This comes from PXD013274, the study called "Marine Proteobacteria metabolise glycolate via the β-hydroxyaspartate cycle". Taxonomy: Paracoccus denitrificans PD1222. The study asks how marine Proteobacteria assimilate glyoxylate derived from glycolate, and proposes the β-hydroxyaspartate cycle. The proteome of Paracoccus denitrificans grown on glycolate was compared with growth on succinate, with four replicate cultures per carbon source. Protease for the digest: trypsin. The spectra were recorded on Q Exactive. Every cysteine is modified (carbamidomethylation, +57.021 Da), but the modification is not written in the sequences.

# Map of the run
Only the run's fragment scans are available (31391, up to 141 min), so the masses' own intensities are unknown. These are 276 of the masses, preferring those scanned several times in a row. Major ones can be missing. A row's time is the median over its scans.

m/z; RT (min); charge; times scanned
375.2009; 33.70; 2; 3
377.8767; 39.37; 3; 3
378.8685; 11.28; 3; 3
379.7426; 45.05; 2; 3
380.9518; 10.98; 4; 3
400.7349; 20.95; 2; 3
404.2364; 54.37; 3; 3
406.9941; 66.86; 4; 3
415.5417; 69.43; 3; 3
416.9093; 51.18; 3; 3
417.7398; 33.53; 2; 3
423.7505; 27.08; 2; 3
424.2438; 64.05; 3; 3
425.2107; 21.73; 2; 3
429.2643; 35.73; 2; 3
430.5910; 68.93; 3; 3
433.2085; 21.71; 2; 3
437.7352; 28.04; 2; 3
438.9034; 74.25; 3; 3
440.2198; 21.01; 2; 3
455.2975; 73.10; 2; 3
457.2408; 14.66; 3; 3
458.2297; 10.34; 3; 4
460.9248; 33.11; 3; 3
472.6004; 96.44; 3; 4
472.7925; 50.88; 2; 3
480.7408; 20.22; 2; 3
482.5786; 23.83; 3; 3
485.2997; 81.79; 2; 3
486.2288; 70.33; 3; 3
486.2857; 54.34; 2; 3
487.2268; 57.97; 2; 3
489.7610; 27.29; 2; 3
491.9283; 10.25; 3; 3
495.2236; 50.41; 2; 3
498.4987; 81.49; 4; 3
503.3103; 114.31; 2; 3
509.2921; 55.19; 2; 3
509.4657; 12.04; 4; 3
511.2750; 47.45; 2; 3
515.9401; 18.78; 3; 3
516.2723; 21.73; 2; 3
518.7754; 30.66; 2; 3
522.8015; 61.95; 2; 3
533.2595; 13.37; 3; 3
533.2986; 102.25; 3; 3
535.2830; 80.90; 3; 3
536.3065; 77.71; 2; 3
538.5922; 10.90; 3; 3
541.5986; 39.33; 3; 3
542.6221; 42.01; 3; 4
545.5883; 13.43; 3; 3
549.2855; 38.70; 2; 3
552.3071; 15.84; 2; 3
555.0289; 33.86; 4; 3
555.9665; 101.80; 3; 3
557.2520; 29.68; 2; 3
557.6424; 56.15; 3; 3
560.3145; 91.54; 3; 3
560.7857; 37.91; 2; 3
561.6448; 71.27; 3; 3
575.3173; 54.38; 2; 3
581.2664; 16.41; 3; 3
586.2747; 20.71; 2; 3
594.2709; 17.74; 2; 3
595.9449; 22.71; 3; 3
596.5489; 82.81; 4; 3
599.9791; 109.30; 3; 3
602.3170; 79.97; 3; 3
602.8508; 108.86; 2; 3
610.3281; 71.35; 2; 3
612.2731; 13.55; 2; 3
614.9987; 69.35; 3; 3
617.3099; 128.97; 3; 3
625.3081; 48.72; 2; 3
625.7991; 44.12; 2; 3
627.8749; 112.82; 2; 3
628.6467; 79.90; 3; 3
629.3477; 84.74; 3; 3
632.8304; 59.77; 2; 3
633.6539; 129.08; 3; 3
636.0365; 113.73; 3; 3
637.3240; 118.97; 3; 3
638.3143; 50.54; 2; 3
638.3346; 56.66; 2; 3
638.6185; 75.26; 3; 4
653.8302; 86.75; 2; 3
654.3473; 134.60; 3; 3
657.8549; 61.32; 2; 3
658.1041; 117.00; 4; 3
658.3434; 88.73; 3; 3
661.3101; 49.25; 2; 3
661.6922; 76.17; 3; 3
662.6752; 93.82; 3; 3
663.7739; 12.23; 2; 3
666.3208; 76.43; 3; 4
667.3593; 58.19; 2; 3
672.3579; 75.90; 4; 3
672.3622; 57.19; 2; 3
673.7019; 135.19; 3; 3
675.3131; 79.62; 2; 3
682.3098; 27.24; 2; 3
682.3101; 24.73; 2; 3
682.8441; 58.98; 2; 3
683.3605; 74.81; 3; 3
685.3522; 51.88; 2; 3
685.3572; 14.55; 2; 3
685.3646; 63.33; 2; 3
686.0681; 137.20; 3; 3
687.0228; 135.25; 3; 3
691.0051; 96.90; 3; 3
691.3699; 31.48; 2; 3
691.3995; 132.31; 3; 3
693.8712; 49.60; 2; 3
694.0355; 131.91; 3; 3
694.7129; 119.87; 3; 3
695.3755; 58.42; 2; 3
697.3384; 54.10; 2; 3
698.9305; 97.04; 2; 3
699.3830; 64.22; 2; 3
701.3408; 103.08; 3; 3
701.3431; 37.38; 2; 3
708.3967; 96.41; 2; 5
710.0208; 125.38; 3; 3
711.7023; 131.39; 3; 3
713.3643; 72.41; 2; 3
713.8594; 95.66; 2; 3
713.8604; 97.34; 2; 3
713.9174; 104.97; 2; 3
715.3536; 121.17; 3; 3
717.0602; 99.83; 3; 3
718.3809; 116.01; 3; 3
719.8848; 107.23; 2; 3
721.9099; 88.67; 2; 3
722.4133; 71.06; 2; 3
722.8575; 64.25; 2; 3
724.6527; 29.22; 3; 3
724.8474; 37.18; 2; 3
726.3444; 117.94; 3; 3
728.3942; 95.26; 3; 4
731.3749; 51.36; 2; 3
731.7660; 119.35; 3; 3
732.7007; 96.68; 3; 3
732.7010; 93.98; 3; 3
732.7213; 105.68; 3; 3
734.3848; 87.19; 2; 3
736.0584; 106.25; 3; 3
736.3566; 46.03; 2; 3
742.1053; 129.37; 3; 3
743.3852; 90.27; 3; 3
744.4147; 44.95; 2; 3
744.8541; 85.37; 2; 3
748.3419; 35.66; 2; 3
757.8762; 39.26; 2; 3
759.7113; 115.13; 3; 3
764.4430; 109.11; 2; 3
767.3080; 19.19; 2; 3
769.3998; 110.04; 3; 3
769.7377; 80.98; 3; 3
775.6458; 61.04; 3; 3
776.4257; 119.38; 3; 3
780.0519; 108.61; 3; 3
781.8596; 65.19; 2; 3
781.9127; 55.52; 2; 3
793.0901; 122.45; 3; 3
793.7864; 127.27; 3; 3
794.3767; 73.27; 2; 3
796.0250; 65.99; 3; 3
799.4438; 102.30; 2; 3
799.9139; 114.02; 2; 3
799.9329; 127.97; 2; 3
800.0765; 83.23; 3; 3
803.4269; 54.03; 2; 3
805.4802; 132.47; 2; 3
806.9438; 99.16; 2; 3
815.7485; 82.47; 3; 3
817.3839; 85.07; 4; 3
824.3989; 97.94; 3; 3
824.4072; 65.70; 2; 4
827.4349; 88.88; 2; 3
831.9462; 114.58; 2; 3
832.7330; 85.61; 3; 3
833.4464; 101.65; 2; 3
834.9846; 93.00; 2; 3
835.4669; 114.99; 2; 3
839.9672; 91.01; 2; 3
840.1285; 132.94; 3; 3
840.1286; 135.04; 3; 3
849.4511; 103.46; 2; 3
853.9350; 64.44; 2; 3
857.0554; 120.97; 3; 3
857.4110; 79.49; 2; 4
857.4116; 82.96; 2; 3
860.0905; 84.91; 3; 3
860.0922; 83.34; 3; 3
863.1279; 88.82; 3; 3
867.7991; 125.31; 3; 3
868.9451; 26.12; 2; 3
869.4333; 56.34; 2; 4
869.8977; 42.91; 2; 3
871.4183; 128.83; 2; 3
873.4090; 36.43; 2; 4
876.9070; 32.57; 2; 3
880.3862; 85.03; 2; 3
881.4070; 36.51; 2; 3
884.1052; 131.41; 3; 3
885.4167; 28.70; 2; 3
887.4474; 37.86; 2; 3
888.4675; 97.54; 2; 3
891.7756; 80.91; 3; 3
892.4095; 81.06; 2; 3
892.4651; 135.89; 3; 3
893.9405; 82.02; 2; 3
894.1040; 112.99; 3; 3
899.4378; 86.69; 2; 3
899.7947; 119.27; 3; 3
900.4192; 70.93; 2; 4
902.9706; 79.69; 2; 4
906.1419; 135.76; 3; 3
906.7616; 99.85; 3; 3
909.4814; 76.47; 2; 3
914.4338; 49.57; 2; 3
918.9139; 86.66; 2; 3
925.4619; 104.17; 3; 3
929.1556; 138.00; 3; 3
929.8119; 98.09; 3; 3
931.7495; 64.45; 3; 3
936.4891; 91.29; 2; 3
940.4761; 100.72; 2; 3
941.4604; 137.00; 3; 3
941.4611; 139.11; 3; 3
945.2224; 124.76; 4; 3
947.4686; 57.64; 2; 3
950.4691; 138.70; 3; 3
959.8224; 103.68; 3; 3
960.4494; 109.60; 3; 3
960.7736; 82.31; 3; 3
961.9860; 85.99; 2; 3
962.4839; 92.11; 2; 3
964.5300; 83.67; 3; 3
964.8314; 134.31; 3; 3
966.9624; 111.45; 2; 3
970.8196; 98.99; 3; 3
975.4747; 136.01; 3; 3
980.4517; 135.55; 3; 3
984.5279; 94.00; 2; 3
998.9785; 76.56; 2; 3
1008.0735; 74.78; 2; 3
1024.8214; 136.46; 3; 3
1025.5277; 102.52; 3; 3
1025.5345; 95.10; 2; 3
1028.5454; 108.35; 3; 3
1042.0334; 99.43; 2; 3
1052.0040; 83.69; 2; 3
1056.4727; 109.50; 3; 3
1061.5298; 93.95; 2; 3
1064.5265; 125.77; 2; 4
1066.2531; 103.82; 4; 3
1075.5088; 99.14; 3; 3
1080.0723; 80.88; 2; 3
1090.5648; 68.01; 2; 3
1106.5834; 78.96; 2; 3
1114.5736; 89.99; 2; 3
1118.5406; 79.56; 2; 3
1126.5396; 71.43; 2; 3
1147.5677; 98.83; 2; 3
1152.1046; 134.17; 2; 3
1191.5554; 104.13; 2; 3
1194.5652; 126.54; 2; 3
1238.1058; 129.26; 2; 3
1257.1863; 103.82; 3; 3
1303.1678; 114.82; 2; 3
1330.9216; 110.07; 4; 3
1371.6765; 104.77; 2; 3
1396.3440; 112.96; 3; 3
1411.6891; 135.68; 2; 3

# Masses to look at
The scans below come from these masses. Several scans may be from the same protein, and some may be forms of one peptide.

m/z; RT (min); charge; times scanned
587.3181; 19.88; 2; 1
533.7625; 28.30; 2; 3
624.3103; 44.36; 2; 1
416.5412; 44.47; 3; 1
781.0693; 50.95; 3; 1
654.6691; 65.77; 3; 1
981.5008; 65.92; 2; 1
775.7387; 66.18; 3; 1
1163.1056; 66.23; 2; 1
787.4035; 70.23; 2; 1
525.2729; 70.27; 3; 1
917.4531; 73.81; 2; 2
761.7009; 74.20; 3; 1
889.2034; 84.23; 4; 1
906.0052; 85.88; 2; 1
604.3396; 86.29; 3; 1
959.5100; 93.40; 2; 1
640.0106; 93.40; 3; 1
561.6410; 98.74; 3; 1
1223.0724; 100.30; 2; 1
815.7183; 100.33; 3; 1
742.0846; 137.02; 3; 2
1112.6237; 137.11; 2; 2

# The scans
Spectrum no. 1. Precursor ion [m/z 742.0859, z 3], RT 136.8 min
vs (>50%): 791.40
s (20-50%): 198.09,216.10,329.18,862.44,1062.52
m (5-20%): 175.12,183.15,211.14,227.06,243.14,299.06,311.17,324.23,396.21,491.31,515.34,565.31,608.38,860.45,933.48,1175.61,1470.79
Interpreted peaks:
- 791.40: y7
- 216.10: b2
- 198.09: b2-18
- 862.44: y8
- 1062.52: y10
- 329.18: b3
- 311.17: b3-18
- 183.15: internal IP-28
- 1175.61: y11
- 608.38: internal PILANV
- 175.12: y1
- 324.23: internal IPI
- 933.48: y9
- 565.31: y5
- 211.14: internal IP
- 396.21: y7^2
- 243.14: internal IE
Rank 1: NTIPILANVLIEAAPEGVSFR, probability 0.90

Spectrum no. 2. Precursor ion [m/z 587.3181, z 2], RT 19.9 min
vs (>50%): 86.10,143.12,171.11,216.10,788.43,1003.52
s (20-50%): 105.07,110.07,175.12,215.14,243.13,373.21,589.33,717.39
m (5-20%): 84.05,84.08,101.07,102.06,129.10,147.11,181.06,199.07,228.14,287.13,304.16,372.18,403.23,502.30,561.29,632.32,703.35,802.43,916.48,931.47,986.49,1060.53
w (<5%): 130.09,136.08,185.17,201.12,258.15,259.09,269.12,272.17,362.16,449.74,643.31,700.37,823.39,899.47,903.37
Interpreted peaks:
- 143.12: a2
- 788.43: y7
- 171.11: b2
- 216.10: internal SQ
- 1003.52: y9
- 717.39: y6
- 589.33: y5
- 175.12: y1
- 287.13: y2-17
- 403.23: y3
- 916.48: y8
- 101.07: imm(Q)
- 304.16: y2
- 84.05: imm(E-18)
- 102.06: imm(E)
- 502.30: y4
- 986.49: y9-17
- 700.37: y6-17
- 258.15: b3
- 449.74: y8-18^2
Rank 1: AVSQAQSVVER, probability 0.90

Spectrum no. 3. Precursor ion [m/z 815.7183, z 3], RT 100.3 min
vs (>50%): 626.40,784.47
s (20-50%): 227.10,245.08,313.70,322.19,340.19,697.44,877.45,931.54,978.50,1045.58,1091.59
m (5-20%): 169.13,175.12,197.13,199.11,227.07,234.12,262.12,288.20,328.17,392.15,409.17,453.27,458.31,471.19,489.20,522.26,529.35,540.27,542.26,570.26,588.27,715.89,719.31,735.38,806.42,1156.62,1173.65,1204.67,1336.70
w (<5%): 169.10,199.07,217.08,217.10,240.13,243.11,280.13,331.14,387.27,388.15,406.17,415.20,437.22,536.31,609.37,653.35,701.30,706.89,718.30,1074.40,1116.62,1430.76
Interpreted peaks:
- 626.40: y6
- 784.47: y8
- 697.44: y7
- 931.54: y9
- 245.08: b2
- 313.70: y6^2
- 1045.58: y10
- 169.13: internal PV-28
- 197.13: internal PV
- 1173.65: y12
- 175.12: y1
- 570.26: b5-18
- 227.07: b2-18
- 529.35: y5
- 719.31: b6
- 288.20: y2
- 234.12: internal NF-28
- 458.31: y4
- 588.27: b5
- 392.15: b3
- 471.19: b4-18
- 489.20: b4
- 328.17: internal PVM
- 1336.70: y13
- 262.12: internal NF
- 387.27: y3
- 1116.62: y11
- 217.08: a2
- 169.10: internal AP
- 415.20: internal PVMS
- 243.11: internal GAN
- 240.13: internal APA
- 609.37: y6-17
- 701.30: b6-18
- 406.17: internal YGAN
Rank 1: EDFPVMSSSEYGANFSAPAAVLR, probability 0.99
Likely also present: EAPELLTAANALDFR (2+), giving y2 322.19, y3 437.22, b5 540.27, b6 653.35, y6 735.38, y8 877.45, y9 978.50, y11 1204.67, y13 1430.76

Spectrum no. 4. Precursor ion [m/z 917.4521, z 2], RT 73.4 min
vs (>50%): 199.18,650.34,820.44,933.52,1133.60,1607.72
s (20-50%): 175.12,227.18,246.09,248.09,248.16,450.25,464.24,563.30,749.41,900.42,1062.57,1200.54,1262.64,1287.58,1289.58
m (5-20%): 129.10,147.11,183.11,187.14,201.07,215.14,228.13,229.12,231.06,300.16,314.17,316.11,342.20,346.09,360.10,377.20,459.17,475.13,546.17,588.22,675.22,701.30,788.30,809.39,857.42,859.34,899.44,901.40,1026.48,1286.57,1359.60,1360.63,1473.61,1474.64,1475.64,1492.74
Interpreted peaks:
- 199.18: a2
- 650.34: y6
- 820.44: y8
- 1133.60: y11
- 1607.72: y15
- 933.52: y9
- 227.18: b2
- 749.41: y7
- 464.24: y4
- 1062.57: y10
- 248.16: y2
- 563.30: y5
- 1262.64: y12
- 342.20: b3
- 459.17: internal LDDD
- 231.06: internal DD
- 316.11: internal DEA
- 147.11: y1
- 475.13: internal DDDE
- 229.12: internal LD
- 129.10: y1-18
- 346.09: internal DDD
- 701.30: b6
- 377.20: y3
- 360.10: internal DDE
- 314.17: internal AEI
Rank 1: LLDDDEAEIAVSVSETK, probability 0.99

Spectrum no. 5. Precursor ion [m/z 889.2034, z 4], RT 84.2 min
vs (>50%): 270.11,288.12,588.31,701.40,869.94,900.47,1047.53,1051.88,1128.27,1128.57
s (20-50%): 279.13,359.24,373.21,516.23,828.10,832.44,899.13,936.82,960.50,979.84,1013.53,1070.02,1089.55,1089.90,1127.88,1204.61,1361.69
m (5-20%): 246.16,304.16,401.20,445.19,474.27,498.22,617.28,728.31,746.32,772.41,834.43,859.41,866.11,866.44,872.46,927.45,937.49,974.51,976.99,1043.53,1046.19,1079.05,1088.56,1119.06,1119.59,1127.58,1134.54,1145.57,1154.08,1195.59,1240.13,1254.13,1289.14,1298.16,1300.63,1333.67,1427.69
Interpreted peaks:
- 288.12: b3
- 588.31: y5
- 1047.53: y10
- 701.40: y6
- 1128.57: y11-18
- 270.11: b3-18
- 1051.88: y30^3
- 1013.53: y29^3
- 832.44: y7
- 960.50: y9
- 1361.69: b27^2
- 516.23: b5
- 359.24: y3
- 373.21: a4
- 979.84: y28^3
- 936.82: y27^3
- 899.13: y26^3
- 1089.55: y31^3
- 1204.61: b23^2
- 746.32: b7
- 1254.13: b24^2
- 866.44: y25^3+i
- 474.27: y4
- 1127.58: y22^2
- 246.16: y2
- 401.20: b4
- 445.19: internal TDLD
- 1300.63: b12
- 1195.59: b23-18^2
- 866.11: y25^3
- 617.28: b6
- 1043.53: y20^2
- 1119.06: y22-17^2
- 1079.05: y21^2
- 498.22: b5-18
- 728.31: b7-18
- 1289.14: b25-17^2
- 859.41: b8
- 1154.08: b22^2
- 1145.57: b22-17^2
Rank 1: ATDLDTEIVDRAPAQVERPGATTVSAGMLNDIAR, probability 0.99

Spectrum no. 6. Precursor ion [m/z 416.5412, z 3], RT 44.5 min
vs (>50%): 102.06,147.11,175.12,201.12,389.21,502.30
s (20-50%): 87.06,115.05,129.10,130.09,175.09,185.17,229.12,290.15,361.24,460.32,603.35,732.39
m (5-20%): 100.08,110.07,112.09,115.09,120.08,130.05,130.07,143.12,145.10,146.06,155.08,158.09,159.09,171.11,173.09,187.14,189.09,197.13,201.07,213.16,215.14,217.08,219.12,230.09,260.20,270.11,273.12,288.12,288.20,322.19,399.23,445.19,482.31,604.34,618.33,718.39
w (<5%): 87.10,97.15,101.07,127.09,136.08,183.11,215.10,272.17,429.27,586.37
Interpreted peaks:
- 175.12: y1
- 389.21: y3
- 502.30: y4
- 102.06: imm(E)
- 290.15: y2
- 732.39: y6
- 145.10: a2
- 288.12: b3
- 173.09: b2
- 270.11: b3-18
- 158.09: y1-17
- 273.12: y2-17
- 112.09: imm(R-17)
- 155.08: b2-18
- 445.19: internal TDLD
Rank 1: ATDLDTEIVDR, probability 0.99

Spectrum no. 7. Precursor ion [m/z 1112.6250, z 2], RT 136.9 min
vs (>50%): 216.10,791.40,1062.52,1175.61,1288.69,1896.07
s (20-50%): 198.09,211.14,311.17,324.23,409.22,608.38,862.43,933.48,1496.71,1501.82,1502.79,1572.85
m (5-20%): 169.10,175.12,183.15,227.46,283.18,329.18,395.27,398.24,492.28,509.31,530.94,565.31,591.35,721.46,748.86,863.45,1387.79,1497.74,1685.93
The same neutral mass as scan 1, at another charge and at about the same time. Shared peaks include scan 1's b2, b3, y1, y5, y7, y9, y10 and y11.
Interpreted peaks:
- 1896.07: y18
- 791.40: y7
- 1288.69: y12
- 1062.52: y10
- 216.10: b2
- 1175.61: y11
- 1572.85: y15
- 933.48: y9
- 311.17: b3-18
- 324.23: internal IPI
- 608.38: internal PILANV
- 198.09: b2-18
- 409.22: y3
- 211.14: internal IP
- 183.15: internal IP-28
- 1685.93: y16
- 509.31: internal PILAN
- 395.27: internal PILA
- 175.12: y1
- 329.18: b3
- 565.31: y5
- 398.24: internal LANV
- 169.10: internal AP
Rank 1: NTIPILANVLIEAAPEGVSFR, probability 0.99

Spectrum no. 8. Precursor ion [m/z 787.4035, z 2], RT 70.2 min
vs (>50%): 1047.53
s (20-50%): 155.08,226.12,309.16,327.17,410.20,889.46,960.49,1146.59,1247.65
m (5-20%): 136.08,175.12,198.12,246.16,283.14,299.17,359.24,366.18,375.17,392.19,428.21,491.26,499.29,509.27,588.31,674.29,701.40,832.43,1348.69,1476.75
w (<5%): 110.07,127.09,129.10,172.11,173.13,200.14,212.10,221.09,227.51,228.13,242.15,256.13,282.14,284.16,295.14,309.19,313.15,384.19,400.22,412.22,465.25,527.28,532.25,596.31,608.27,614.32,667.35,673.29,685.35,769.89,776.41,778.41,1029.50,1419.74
Compared with scan 5, the neutral mass is about 1979.99 Da lighter. Recurring here: that scan's y2, y3, y5, y6, y7, y9 and y10.
Interpreted peaks:
- 1047.53: y10
- 226.12: b3
- 889.46: y8
- 1146.59: y11
- 960.49: y9
- 155.08: b2
- 309.16: b4-18
- 1247.65: y12
- 410.20: b5-18
- 327.17: b4
- 1348.69: y13
- 509.27: b6-18
- 359.24: y3
- 175.12: y1
- 428.21: b5
- 701.40: y6
- 832.43: y7
- 299.17: a4
- 198.12: a3
- 1476.75: y15
- 588.31: y5
- 246.16: y2
- 499.29: a6
- 778.41: precursor-18^2
- 527.28: b6
- 1419.74: y14
- 596.31: b7-18
- 127.09: a2
- 685.35: b8
- 400.22: a5
- 228.13: internal LN
- 667.35: b8-18
- 200.14: internal LN-28
- 614.32: b7
Rank 1: PGATTVSAGMLNDIAR, probability 0.99

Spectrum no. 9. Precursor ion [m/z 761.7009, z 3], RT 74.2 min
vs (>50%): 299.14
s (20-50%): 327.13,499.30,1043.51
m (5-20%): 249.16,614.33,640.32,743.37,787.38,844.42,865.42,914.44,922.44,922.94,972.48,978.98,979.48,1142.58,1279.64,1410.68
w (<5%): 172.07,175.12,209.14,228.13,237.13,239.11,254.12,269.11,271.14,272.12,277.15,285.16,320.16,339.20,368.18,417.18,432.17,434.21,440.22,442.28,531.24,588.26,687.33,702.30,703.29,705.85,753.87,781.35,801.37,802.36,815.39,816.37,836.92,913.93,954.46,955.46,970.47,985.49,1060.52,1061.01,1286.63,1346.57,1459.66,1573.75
Interpreted peaks:
- 299.14: a2
- 499.30: y5
- 327.13: b2
- 1043.51: y10
- 1142.58: y11
- 979.48: y18^2+i
- 922.94: y17^2+i
- 1279.64: y12
- 844.42: y8
- 922.44: y17^2
- 978.98: y18^2
- 972.48: y9
- 787.38: y14^2
- 865.42: y16^2
- 640.32: y12^2
- 614.33: y6
- 1410.68: y13
- 249.16: internal YL-28
- 914.44: y17-17^2+i
- 743.37: y7
- 175.12: y1
- 271.14: internal NGV
- 432.17: internal YMH
- 1573.75: y14
- 970.47: y18-17^2
- 237.13: internal HV
- 269.11: internal MH
- 705.85: y13^2
- 531.24: internal VYMH
- 913.93: y17-17^2
- 442.28: y4
- 285.16: internal LNG
- 440.22: b3
- 209.14: internal HV-28
- 228.13: internal LN
- 320.16: internal GVY
- 1060.52: y19^2
- 836.92: y15^2
- 954.46: y9-18
- 172.07: internal NG
- 368.18: internal MHV
- 434.21: internal NGVY
- 277.15: internal YL
Rank 1: YYLNGVYMHVAQTEDGPGLR, probability 0.99

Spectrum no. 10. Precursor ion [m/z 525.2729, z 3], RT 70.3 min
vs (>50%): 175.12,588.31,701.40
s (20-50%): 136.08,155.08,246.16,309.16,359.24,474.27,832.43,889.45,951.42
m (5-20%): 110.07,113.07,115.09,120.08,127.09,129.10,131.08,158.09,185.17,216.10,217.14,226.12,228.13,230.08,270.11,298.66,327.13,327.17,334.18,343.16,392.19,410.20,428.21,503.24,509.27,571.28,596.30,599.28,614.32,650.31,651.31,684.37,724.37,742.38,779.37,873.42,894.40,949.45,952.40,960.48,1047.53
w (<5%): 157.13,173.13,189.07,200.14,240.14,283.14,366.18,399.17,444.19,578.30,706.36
Same neutral mass as scan 8, in a different charge state and at about the same time. Recurring here: scan 8's y1, y2, y3, y5, y6, y7, y8 and y10.
Interpreted peaks:
- 588.31: y5
- 701.40: y6
- 175.12: y1
- 359.24: y3
- 889.45: y8
- 474.27: y4
- 246.16: y2
- 832.43: y7
- 155.08: b2
- 309.16: b4-18
- 410.20: b5-18
- 724.37: b9-18
- 428.21: b5
- 509.27: b6-18
- 327.17: b4
- 343.16: internal LND
- 596.30: b7-18
- 226.12: b3
- 742.38: b9
- 216.10: internal SAG
- 127.09: a2
- 684.37: y6-17
- 571.28: y5-17
- 873.42: b10
- 158.09: y1-17
- 1047.53: y10
- 230.08: internal ND
- 228.13: internal LN
- 614.32: b7
- 189.07: internal GM
- 200.14: internal LN-28
Rank 1: PGATTVSAGMLNDIAR, probability 0.99

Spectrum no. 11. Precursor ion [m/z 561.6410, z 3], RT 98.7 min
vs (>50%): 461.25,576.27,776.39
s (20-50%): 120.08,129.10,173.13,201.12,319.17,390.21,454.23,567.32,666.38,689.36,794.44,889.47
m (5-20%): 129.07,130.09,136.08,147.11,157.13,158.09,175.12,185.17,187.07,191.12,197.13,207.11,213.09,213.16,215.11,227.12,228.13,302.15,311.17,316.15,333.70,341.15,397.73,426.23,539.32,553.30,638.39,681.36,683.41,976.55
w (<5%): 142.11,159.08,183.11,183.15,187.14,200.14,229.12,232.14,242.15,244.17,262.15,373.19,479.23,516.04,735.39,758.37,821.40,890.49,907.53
Interpreted peaks:
- 576.27: y6
- 461.25: y5
- 776.39: y8
- 390.21: y4
- 794.44: b8
- 567.32: b6
- 666.38: b7
- 689.36: y7
- 454.23: b5
- 319.17: y3
- 889.47: y9
- 173.13: internal LS-28
- 201.12: internal LS
- 185.17: internal LV-28
- 341.15: internal PDGA
- 175.12: y1
- 553.30: internal PDGALV
- 228.13: internal VQ
- 976.55: b10-18
- 302.15: y3-17
- 638.39: a7
- 539.32: a6
- 316.15: internal SLD
- 213.09: internal PD
- 158.09: y1-17
- 213.16: internal LV
- 215.11: y2-17
- 187.07: internal DA
- 426.23: a5
- 129.07: internal GA
- 229.12: internal LD
- 232.14: y2
- 907.53: b9
- 159.08: internal AS
- 242.15: internal QL
- 183.11: internal LS-18
- 200.14: internal VQ-28
- 373.19: y4-17
- 183.15: a2
Rank 1: LPDGALVQLSLDAASGR, probability 0.98

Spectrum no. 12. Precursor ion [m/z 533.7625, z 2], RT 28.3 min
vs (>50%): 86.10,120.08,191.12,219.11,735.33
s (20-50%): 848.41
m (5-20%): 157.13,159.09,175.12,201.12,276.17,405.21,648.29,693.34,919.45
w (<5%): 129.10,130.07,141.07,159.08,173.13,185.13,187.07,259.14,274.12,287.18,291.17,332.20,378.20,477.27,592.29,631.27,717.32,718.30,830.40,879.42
Interpreted peaks:
- 120.08: imm(F)
- 86.10: imm(L/I)
- 735.33: y6
- 219.11: b2
- 191.12: a2
- 848.41: y7
- 276.17: y2
- 648.29: y5
- 919.45: y8
- 157.13: internal AI-28
- 405.21: y3
- 175.12: y1
- 201.12: internal IS
- 173.13: internal IS-28
- 718.30: y6-17
- 717.32: y6-18
- 185.13: internal AI
- 332.20: b3
- 830.40: y7-18
- 631.27: y5-17
- 259.14: y2-17
Rank 1: FAISNEETR, probability 0.99

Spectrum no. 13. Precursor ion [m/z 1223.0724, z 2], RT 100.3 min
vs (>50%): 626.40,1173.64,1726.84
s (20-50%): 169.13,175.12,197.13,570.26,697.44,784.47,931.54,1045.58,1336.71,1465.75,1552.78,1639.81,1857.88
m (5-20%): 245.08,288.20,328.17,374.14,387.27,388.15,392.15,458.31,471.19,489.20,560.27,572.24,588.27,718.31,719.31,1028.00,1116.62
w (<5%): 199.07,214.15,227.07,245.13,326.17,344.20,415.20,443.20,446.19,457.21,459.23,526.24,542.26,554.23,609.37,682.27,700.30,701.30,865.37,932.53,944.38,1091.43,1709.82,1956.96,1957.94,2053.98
The same neutral mass as scan 3, in a different charge state and at about the same time. The peaks in common include scan 3's y6, y7, y8, y9, y10, y11, y12 and y13.
Interpreted peaks:
- 626.40: y6
- 1173.64: y12
- 1726.84: y17
- 1336.71: y13
- 1639.81: y16
- 1857.88: y18
- 1045.58: y10
- 784.47: y8
- 1552.78: y15
- 197.13: internal PV
- 169.13: internal PV-28
- 931.54: y9
- 697.44: y7
- 1465.75: y14
- 570.26: b5-18
- 175.12: y1
- 1116.62: y11
- 245.08: b2
- 588.27: b5
- 288.20: y2
- 489.20: b4
- 328.17: internal PVM
- 387.27: y3
- 458.31: y4
- 471.19: b4-18
- 392.15: b3
- 719.31: b6
- 374.14: b3-18
- 560.27: a5
- 415.20: internal PVMS
- 344.20: internal FPV
- 2053.98: y20
- 609.37: y6-17
- 1956.96: y19
- 701.30: b6-18
- 245.13: internal FP
- 1091.43: b10-18
- 227.07: b2-18
- 1709.82: y17-17
- 459.23: internal DFPV
Rank 1: EDFPVMSSSEYGANFSAPAAVLR, probability 0.99

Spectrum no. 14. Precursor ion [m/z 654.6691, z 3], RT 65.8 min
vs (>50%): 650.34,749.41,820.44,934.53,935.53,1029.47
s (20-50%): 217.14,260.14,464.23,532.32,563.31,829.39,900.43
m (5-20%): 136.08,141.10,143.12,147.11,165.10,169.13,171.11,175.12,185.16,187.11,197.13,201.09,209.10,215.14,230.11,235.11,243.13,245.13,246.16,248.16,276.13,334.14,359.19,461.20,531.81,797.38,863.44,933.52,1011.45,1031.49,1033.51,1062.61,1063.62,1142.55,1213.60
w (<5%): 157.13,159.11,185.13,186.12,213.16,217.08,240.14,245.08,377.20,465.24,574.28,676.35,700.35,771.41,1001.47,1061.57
Against scan 4, this peptide measures about 128.10 Da heavier. Shared peaks include scan 4's y2, y3, y4, y5, y6, y7, y8 and y9. Shifted by that mass: scan 4's b6 to 829.39 (b7 here).
Interpreted peaks:
- 1029.47: b9
- 650.34: y6
- 749.41: y7
- 820.44: y8
- 900.43: b8
- 464.23: y4
- 563.31: y5
- 829.39: b7
- 169.13: b3-18^2
- 147.11: y1
- 248.16: y2
- 143.12: internal AV-28
- 1011.45: b9-18
- 1213.60: b11
- 201.09: internal EA
- 933.52: y9
- 215.14: internal EI-28
- 187.11: internal VS
- 359.19: y3-18
- 243.13: internal EI
- 171.11: internal AV
- 1142.55: b10
- 159.11: internal VS-28
- 245.08: internal DE
- 217.08: internal SE
- 700.35: b6
- 185.13: internal IA
- 377.20: y3
- 157.13: internal IA-28
Rank 1: KLLDDDEAEIAVSVSETK, probability 0.99

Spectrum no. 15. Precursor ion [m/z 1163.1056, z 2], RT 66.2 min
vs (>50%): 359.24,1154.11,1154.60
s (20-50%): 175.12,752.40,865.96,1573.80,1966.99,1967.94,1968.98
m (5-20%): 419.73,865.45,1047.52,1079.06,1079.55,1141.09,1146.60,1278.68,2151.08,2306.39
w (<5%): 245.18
Compared with scan 10, the neutral mass is about 751.40 Da heavier. The peaks in common include that scan's y1, y3 and y10.
Interpreted peaks:
- 359.24: y3
- 1154.60: precursor-17^2
- 1154.11: precursor-18^2
- 1573.80: y16
- 175.12: y1
- 752.40: b7
- 865.96: y17^2+i
- 865.45: y17^2
- 1079.06: y21^2
- 1146.60: y11
- 1278.68: b13
- 1047.52: y10
- 2151.08: b22
Rank 1: APAQVERPGATTVSAGMLNDIAR, probability 0.90

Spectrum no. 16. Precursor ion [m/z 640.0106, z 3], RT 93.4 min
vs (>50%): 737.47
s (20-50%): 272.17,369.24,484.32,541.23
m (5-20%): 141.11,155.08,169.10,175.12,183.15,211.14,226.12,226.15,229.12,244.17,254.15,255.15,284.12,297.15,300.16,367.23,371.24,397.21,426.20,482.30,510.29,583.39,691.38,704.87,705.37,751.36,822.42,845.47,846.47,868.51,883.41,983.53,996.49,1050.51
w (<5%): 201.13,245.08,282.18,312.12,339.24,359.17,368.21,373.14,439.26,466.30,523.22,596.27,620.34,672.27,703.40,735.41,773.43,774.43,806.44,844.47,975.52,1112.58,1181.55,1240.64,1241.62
Interpreted peaks:
- 737.47: y7
- 541.23: internal PAGAED
- 369.24: y7^2
- 484.32: y4
- 272.17: y2
- 371.24: y3
- 397.21: b4
- 229.12: b2
- 583.39: y5
- 254.15: internal PGV
- 510.29: b5
- 868.51: y8
- 426.20: internal PAGAE
- 983.53: y9
- 297.15: internal PAGA
- 211.14: internal PL
- 226.12: internal PAG
- 255.15: y2-17
- 284.12: internal DAP
- 367.23: internal PGVI
- 300.16: b3
- 482.30: a5
- 1050.51: b11
- 705.37: y14^2+i
- 704.87: y14^2
- 466.30: internal PGVIV
- 1240.64: y12
- 245.08: internal ED
- 373.14: internal GAED
- 1112.58: y10
- 735.41: b8
- 1181.55: b12
- 806.44: b9
Rank 1: IDAPLPAGAEDMPGVIVPR, probability 0.99

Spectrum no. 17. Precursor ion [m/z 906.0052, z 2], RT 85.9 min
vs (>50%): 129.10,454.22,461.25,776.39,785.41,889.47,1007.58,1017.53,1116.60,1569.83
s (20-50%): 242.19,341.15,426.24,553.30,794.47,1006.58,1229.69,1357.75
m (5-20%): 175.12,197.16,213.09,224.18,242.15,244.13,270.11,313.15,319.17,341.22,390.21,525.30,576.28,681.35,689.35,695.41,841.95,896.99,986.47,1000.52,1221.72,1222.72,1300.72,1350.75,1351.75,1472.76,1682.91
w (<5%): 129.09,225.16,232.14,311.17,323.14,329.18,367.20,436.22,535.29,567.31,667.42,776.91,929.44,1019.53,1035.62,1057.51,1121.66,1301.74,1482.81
Relative to scan 11, the neutral mass is about 128.09 Da heavier. Shared peaks include that scan's y2, y3, y4, y5, y6, y7, y8 and y9. Moved by the same mass: that scan's b6 to 695.41 (b7 here), b7 to 794.47 (b8 here), b9 to 1035.62 (b10 here).
Interpreted peaks:
- 1017.53: y10
- 785.41: y16^2
- 776.39: y8
- 1569.83: y16
- 1116.60: y11
- 461.25: y5
- 889.47: y9
- 341.15: internal PDGA
- 1357.75: y14
- 1229.69: y12
- 553.30: internal PDGALV
- 242.19: b2
- 794.47: b8
- 841.95: y17^2
- 576.28: y6
- 270.11: internal PDG
- 689.35: y7
- 213.09: internal PD
- 175.12: y1
- 319.17: y3
- 695.41: b7
- 1351.75: b13+i
- 224.18: b2-18
- 1472.76: y15
- 1350.75: b13
- 390.21: y4
- 242.15: internal QL
- 1000.52: y10-17
- 341.22: internal LVQ
- 896.99: precursor-18^2
- 1682.91: y17
- 1300.72: y13
- 1035.62: b10
- 776.91: y16-17^2
- 311.17: internal QLS-18
- 329.18: internal QLS
- 232.14: y2
- 225.16: b2-17
- 667.42: a7
Rank 1: KLPDGALVQLSLDAASGR, probability 0.99

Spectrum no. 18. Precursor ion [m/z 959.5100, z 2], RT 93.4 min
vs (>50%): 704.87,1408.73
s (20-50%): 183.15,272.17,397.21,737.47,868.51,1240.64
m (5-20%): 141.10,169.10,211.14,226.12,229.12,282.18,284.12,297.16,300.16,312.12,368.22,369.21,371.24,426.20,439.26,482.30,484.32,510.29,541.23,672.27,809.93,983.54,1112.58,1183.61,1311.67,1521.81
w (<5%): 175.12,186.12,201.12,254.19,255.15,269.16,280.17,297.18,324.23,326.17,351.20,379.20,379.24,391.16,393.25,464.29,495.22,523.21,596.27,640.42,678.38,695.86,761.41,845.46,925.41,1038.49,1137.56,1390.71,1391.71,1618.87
The same neutral mass as scan 16, at another charge and at about the same time. Shared peaks include scan 16's y3, y4, y7, y8, y9, y10, y12 and y14^2.
Interpreted peaks:
- 1408.73: y14
- 704.87: y14^2
- 737.47: y7
- 397.21: b4
- 1240.64: y12
- 868.51: y8
- 272.17: y2
- 183.15: internal PL-28
- 211.14: internal PL
- 169.10: internal AP
- 1112.58: y10
- 371.24: y3
- 300.16: b3
- 229.12: b2
- 983.54: y9
- 482.30: a5
- 510.29: b5
- 284.12: internal DAP
- 1311.67: y13
- 541.23: internal PAGAED
- 484.32: y4
- 1183.61: y11
- 141.10: internal AP-28
- 369.21: a4
- 426.20: internal PAGAE
- 297.16: internal PAGA
- 226.12: internal PAG
- 282.18: internal APL
- 809.93: y16^2
- 1521.81: y15
- 1618.87: y16
- 175.12: y1
- 379.24: internal APLP
- 845.46: y17^2
- 379.20: b4-18
- 761.41: y15^2
- 640.42: y6
- 695.86: y14-18^2
- 1391.71: y14-17
- 1390.71: y14-18
- 255.15: y2-17
- 201.12: a2
- 678.38: b7
Rank 1: IDAPLPAGAEDMPGVIVPR, probability 0.99

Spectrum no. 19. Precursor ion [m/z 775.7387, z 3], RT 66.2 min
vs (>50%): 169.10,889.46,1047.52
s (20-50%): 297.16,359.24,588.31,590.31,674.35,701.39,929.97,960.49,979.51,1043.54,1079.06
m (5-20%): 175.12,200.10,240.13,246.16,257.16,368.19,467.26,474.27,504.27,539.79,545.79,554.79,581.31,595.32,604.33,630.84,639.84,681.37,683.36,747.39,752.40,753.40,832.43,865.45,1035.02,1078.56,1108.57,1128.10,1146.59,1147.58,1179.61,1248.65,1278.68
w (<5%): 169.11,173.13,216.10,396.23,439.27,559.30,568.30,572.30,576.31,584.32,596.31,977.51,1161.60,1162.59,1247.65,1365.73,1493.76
The same neutral mass as scan 15, in a different charge state and at about the same time. The peaks in common include scan 15's b7, b13, y1, y3, y10, y11, y17^2 and y21^2.
Interpreted peaks:
- 1047.52: y10
- 889.46: y8
- 169.10: b2
- 960.49: y9
- 1079.06: y21^2
- 701.39: y6
- 588.31: y5
- 1043.54: y20^2
- 590.31: b12^2
- 359.24: y3
- 297.16: internal PAQ
- 979.51: y19^2
- 674.35: b14-18^2
- 929.97: y18^2
- 581.31: b12-18^2
- 175.12: y1
- 368.19: b4
- 240.13: b3
- 832.43: y7
- 752.40: b7
- 1179.61: b12
- 1146.59: y11
- 630.84: b13-18^2
- 683.36: b14^2
- 474.27: y4
- 467.26: b5
- 639.84: b13^2
- 747.39: b16^2
- 200.10: internal AQ
- 865.45: y17^2
- 246.16: y2
- 681.37: internal PAQVER
- 1078.56: b11
- 1278.68: b13
- 539.79: b11^2
- 1035.02: y20-17^2
- 1247.65: y12
- 977.51: b10
- 216.10: internal SAG
- 1493.76: b16
- 1162.59: b12-17
- 1161.60: b12-18
- 396.23: internal PAQV
- 439.27: a5
Rank 1: APAQVERPGATTVSAGMLNDIAR, probability 0.99

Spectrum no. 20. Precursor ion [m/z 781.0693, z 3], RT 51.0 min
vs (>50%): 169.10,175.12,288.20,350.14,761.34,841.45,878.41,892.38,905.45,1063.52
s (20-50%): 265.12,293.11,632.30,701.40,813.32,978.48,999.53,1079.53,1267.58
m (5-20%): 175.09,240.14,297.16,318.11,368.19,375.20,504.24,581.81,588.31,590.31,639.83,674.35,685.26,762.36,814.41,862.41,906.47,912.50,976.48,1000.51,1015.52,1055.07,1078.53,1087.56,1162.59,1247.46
Compared with scan 15, the neutral mass is about 15.99 Da heavier. The peaks in common include that scan's y1. Moved by the same mass: scan 15's y10 to 1063.52, y11 to 1162.59.
Interpreted peaks:
- 169.10: b2
- 1063.52: y10
- 905.45: y8
- 841.45: y8-64
- 175.12: y1
- 999.53: y10-64
- 701.40: y6
- 297.16: internal PAQ
- 588.31: y5
- 1078.53: y21-17^2
- 674.35: b14-18^2
- 1162.59: y11
- 590.31: b12^2
- 906.47: b9
- 976.48: y9
- 368.19: b4
- 240.14: b3
- 912.50: y9-64
- 581.81: y11^2
Rank 1: APAQVERPGATTVSAGM(+15.99)LNDIAR, probability 0.99

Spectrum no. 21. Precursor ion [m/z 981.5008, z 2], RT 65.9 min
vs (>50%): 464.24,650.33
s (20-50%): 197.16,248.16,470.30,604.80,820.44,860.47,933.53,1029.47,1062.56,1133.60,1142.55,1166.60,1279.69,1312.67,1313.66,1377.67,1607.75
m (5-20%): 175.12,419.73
The same neutral mass as scan 14, at another charge and at about the same time. The peaks in common include scan 14's b9, b10, y2, y4, y6, y8 and y9.
Interpreted peaks:
- 464.24: y4
- 650.33: y6
- 1607.75: y15
- 1312.67: b12
- 470.30: b4
- 1133.60: y11
- 820.44: y8
- 248.16: y2
- 1062.56: y10
- 1377.67: y13
- 1142.55: b10
- 1029.47: b9
- 933.53: y9
Rank 1: KLLDDDEAEIAVSVSETK, probability 0.99

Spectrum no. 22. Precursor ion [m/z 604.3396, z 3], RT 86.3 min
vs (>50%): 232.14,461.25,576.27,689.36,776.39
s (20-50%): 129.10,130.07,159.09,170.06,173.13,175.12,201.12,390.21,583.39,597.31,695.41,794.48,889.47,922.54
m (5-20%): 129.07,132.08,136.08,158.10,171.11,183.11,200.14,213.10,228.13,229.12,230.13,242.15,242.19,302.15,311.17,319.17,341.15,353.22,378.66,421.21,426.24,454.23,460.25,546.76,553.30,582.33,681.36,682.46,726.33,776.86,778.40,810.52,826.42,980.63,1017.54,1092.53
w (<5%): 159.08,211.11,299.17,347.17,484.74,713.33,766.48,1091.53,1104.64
Same neutral mass as scan 17, in a different charge state and at about the same time. Shared peaks include scan 17's y3, y4, y5, y6, y7, y8, y9 and y10.
Interpreted peaks:
- 576.27: y6
- 776.39: y8
- 461.25: y5
- 232.14: y2
- 689.36: y7
- 695.41: b7
- 889.47: y9
- 794.48: b8
- 390.21: y4
- 201.12: internal LS
- 922.54: b9
- 173.13: internal LS-28
- 175.12: y1
- 454.23: internal PDGAL
- 228.13: internal VQ
- 582.33: b6
- 319.17: y3
- 553.30: internal PDGALV
- 229.12: internal LD
- 341.15: internal PDGA
- 1017.54: y10
- 183.11: internal LS-18
- 242.15: internal QL
- 242.19: b2
- 129.07: internal GA
- 200.14: internal VQ-28
- 302.15: y3-17
- 1104.64: b11-18
- 766.48: a8
- 159.08: internal AS
Rank 1: KLPDGALVQLSLDAASGR, probability 0.99

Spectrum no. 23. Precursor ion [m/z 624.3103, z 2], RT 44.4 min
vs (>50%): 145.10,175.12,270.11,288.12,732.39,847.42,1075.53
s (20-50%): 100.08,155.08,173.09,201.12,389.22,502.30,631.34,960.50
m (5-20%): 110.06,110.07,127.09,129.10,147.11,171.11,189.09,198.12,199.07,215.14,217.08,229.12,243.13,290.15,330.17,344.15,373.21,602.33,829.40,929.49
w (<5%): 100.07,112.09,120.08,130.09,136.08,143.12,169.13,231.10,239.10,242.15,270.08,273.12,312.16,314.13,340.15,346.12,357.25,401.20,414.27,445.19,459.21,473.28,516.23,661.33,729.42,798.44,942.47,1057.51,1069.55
The same neutral mass as scan 6, in a different charge state and at about the same time. Recurring here: scan 6's b2, b3, y1, y2, y3, y4 and y6.
Interpreted peaks:
- 847.42: y7
- 270.11: b3-18
- 288.12: b3
- 732.39: y6
- 145.10: a2
- 175.12: y1
- 1075.53: y9
- 173.09: b2
- 155.08: b2-18
- 201.12: internal DL-28
- 502.30: y4
- 960.50: y8
- 631.34: y5
- 389.22: y3
- 290.15: y2
- 229.12: internal DL
- 217.08: internal TD
- 373.21: a4
- 829.40: y7-18
- 344.15: internal DLD
- 215.14: internal EI-28
- 243.13: internal EI
- 189.09: internal TD-28
- 330.17: internal TDL
- 199.07: internal TD-18
- 445.19: internal TDLD
- 1057.51: y9-18
- 401.20: b4
- 459.21: internal LDTE
- 273.12: y2-17
- 312.16: internal TDL-18
- 346.12: internal DTE
- 231.10: internal TE
- 516.23: b5
- 112.09: imm(R-17)
Rank 1: ATDLDTEIVDR, probability 0.99

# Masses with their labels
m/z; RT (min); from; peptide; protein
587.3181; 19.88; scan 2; AVSQAQSVVER; Beta sliding clamp (A1B5X4)
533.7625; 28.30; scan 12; FAISNEETR; Beta sliding clamp (A1B5X4)
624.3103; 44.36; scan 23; ATDLDTEIVDR; Beta sliding clamp (A1B5X4)
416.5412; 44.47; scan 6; ATDLDTEIVDR; Beta sliding clamp (A1B5X4)
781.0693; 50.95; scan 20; APAQVERPGATTVSAGM(+15.99)LNDIAR; Beta sliding clamp (A1B5X4)
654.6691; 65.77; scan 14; KLLDDDEAEIAVSVSETK; Beta sliding clamp (A1B5X4)
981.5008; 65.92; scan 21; KLLDDDEAEIAVSVSETK; Beta sliding clamp (A1B5X4)
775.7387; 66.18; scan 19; APAQVERPGATTVSAGMLNDIAR; Beta sliding clamp (A1B5X4)
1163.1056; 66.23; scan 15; APAQVERPGATTVSAGMLNDIAR; Beta sliding clamp (A1B5X4)
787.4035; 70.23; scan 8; PGATTVSAGMLNDIAR; Beta sliding clamp (A1B5X4)
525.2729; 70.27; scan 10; PGATTVSAGMLNDIAR; Beta sliding clamp (A1B5X4)
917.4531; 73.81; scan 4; LLDDDEAEIAVSVSETK; Beta sliding clamp (A1B5X4)
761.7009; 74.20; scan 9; YYLNGVYMHVAQTEDGPGLR; Beta sliding clamp (A1B5X4)
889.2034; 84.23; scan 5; ATDLDTEIVDRAPAQVERPGATTVSAGMLNDIAR; Beta sliding clamp (A1B5X4)
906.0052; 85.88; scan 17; KLPDGALVQLSLDAASGR; Beta sliding clamp (A1B5X4)
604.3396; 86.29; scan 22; KLPDGALVQLSLDAASGR; Beta sliding clamp (A1B5X4)
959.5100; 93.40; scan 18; IDAPLPAGAEDMPGVIVPR; Beta sliding clamp (A1B5X4)
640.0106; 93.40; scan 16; IDAPLPAGAEDMPGVIVPR; Beta sliding clamp (A1B5X4)
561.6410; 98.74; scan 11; LPDGALVQLSLDAASGR; Beta sliding clamp (A1B5X4)
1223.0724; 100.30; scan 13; EDFPVMSSSEYGANFSAPAAVLR; Beta sliding clamp (A1B5X4)
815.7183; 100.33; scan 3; EDFPVMSSSEYGANFSAPAAVLR; Beta sliding clamp (A1B5X4)
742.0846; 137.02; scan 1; NTIPILANVLIEAAPEGVSFR; Beta sliding clamp (A1B5X4)
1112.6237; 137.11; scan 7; NTIPILANVLIEAAPEGVSFR; Beta sliding clamp (A1B5X4)

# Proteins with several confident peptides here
- Scans 1, 2, 3, 4, 5, 6, 7, 8, 9, 10, 11, 12, 13, 14, 15, 16, 17, 18, 19, 20, 21, 22 and 23: 14 peptides of Beta sliding clamp (Pden_2834, A1B5X4). These scans cover residues 13-23, 25-97, 115-137, 145-173, 185-203 and 211-228 of its 372 residues.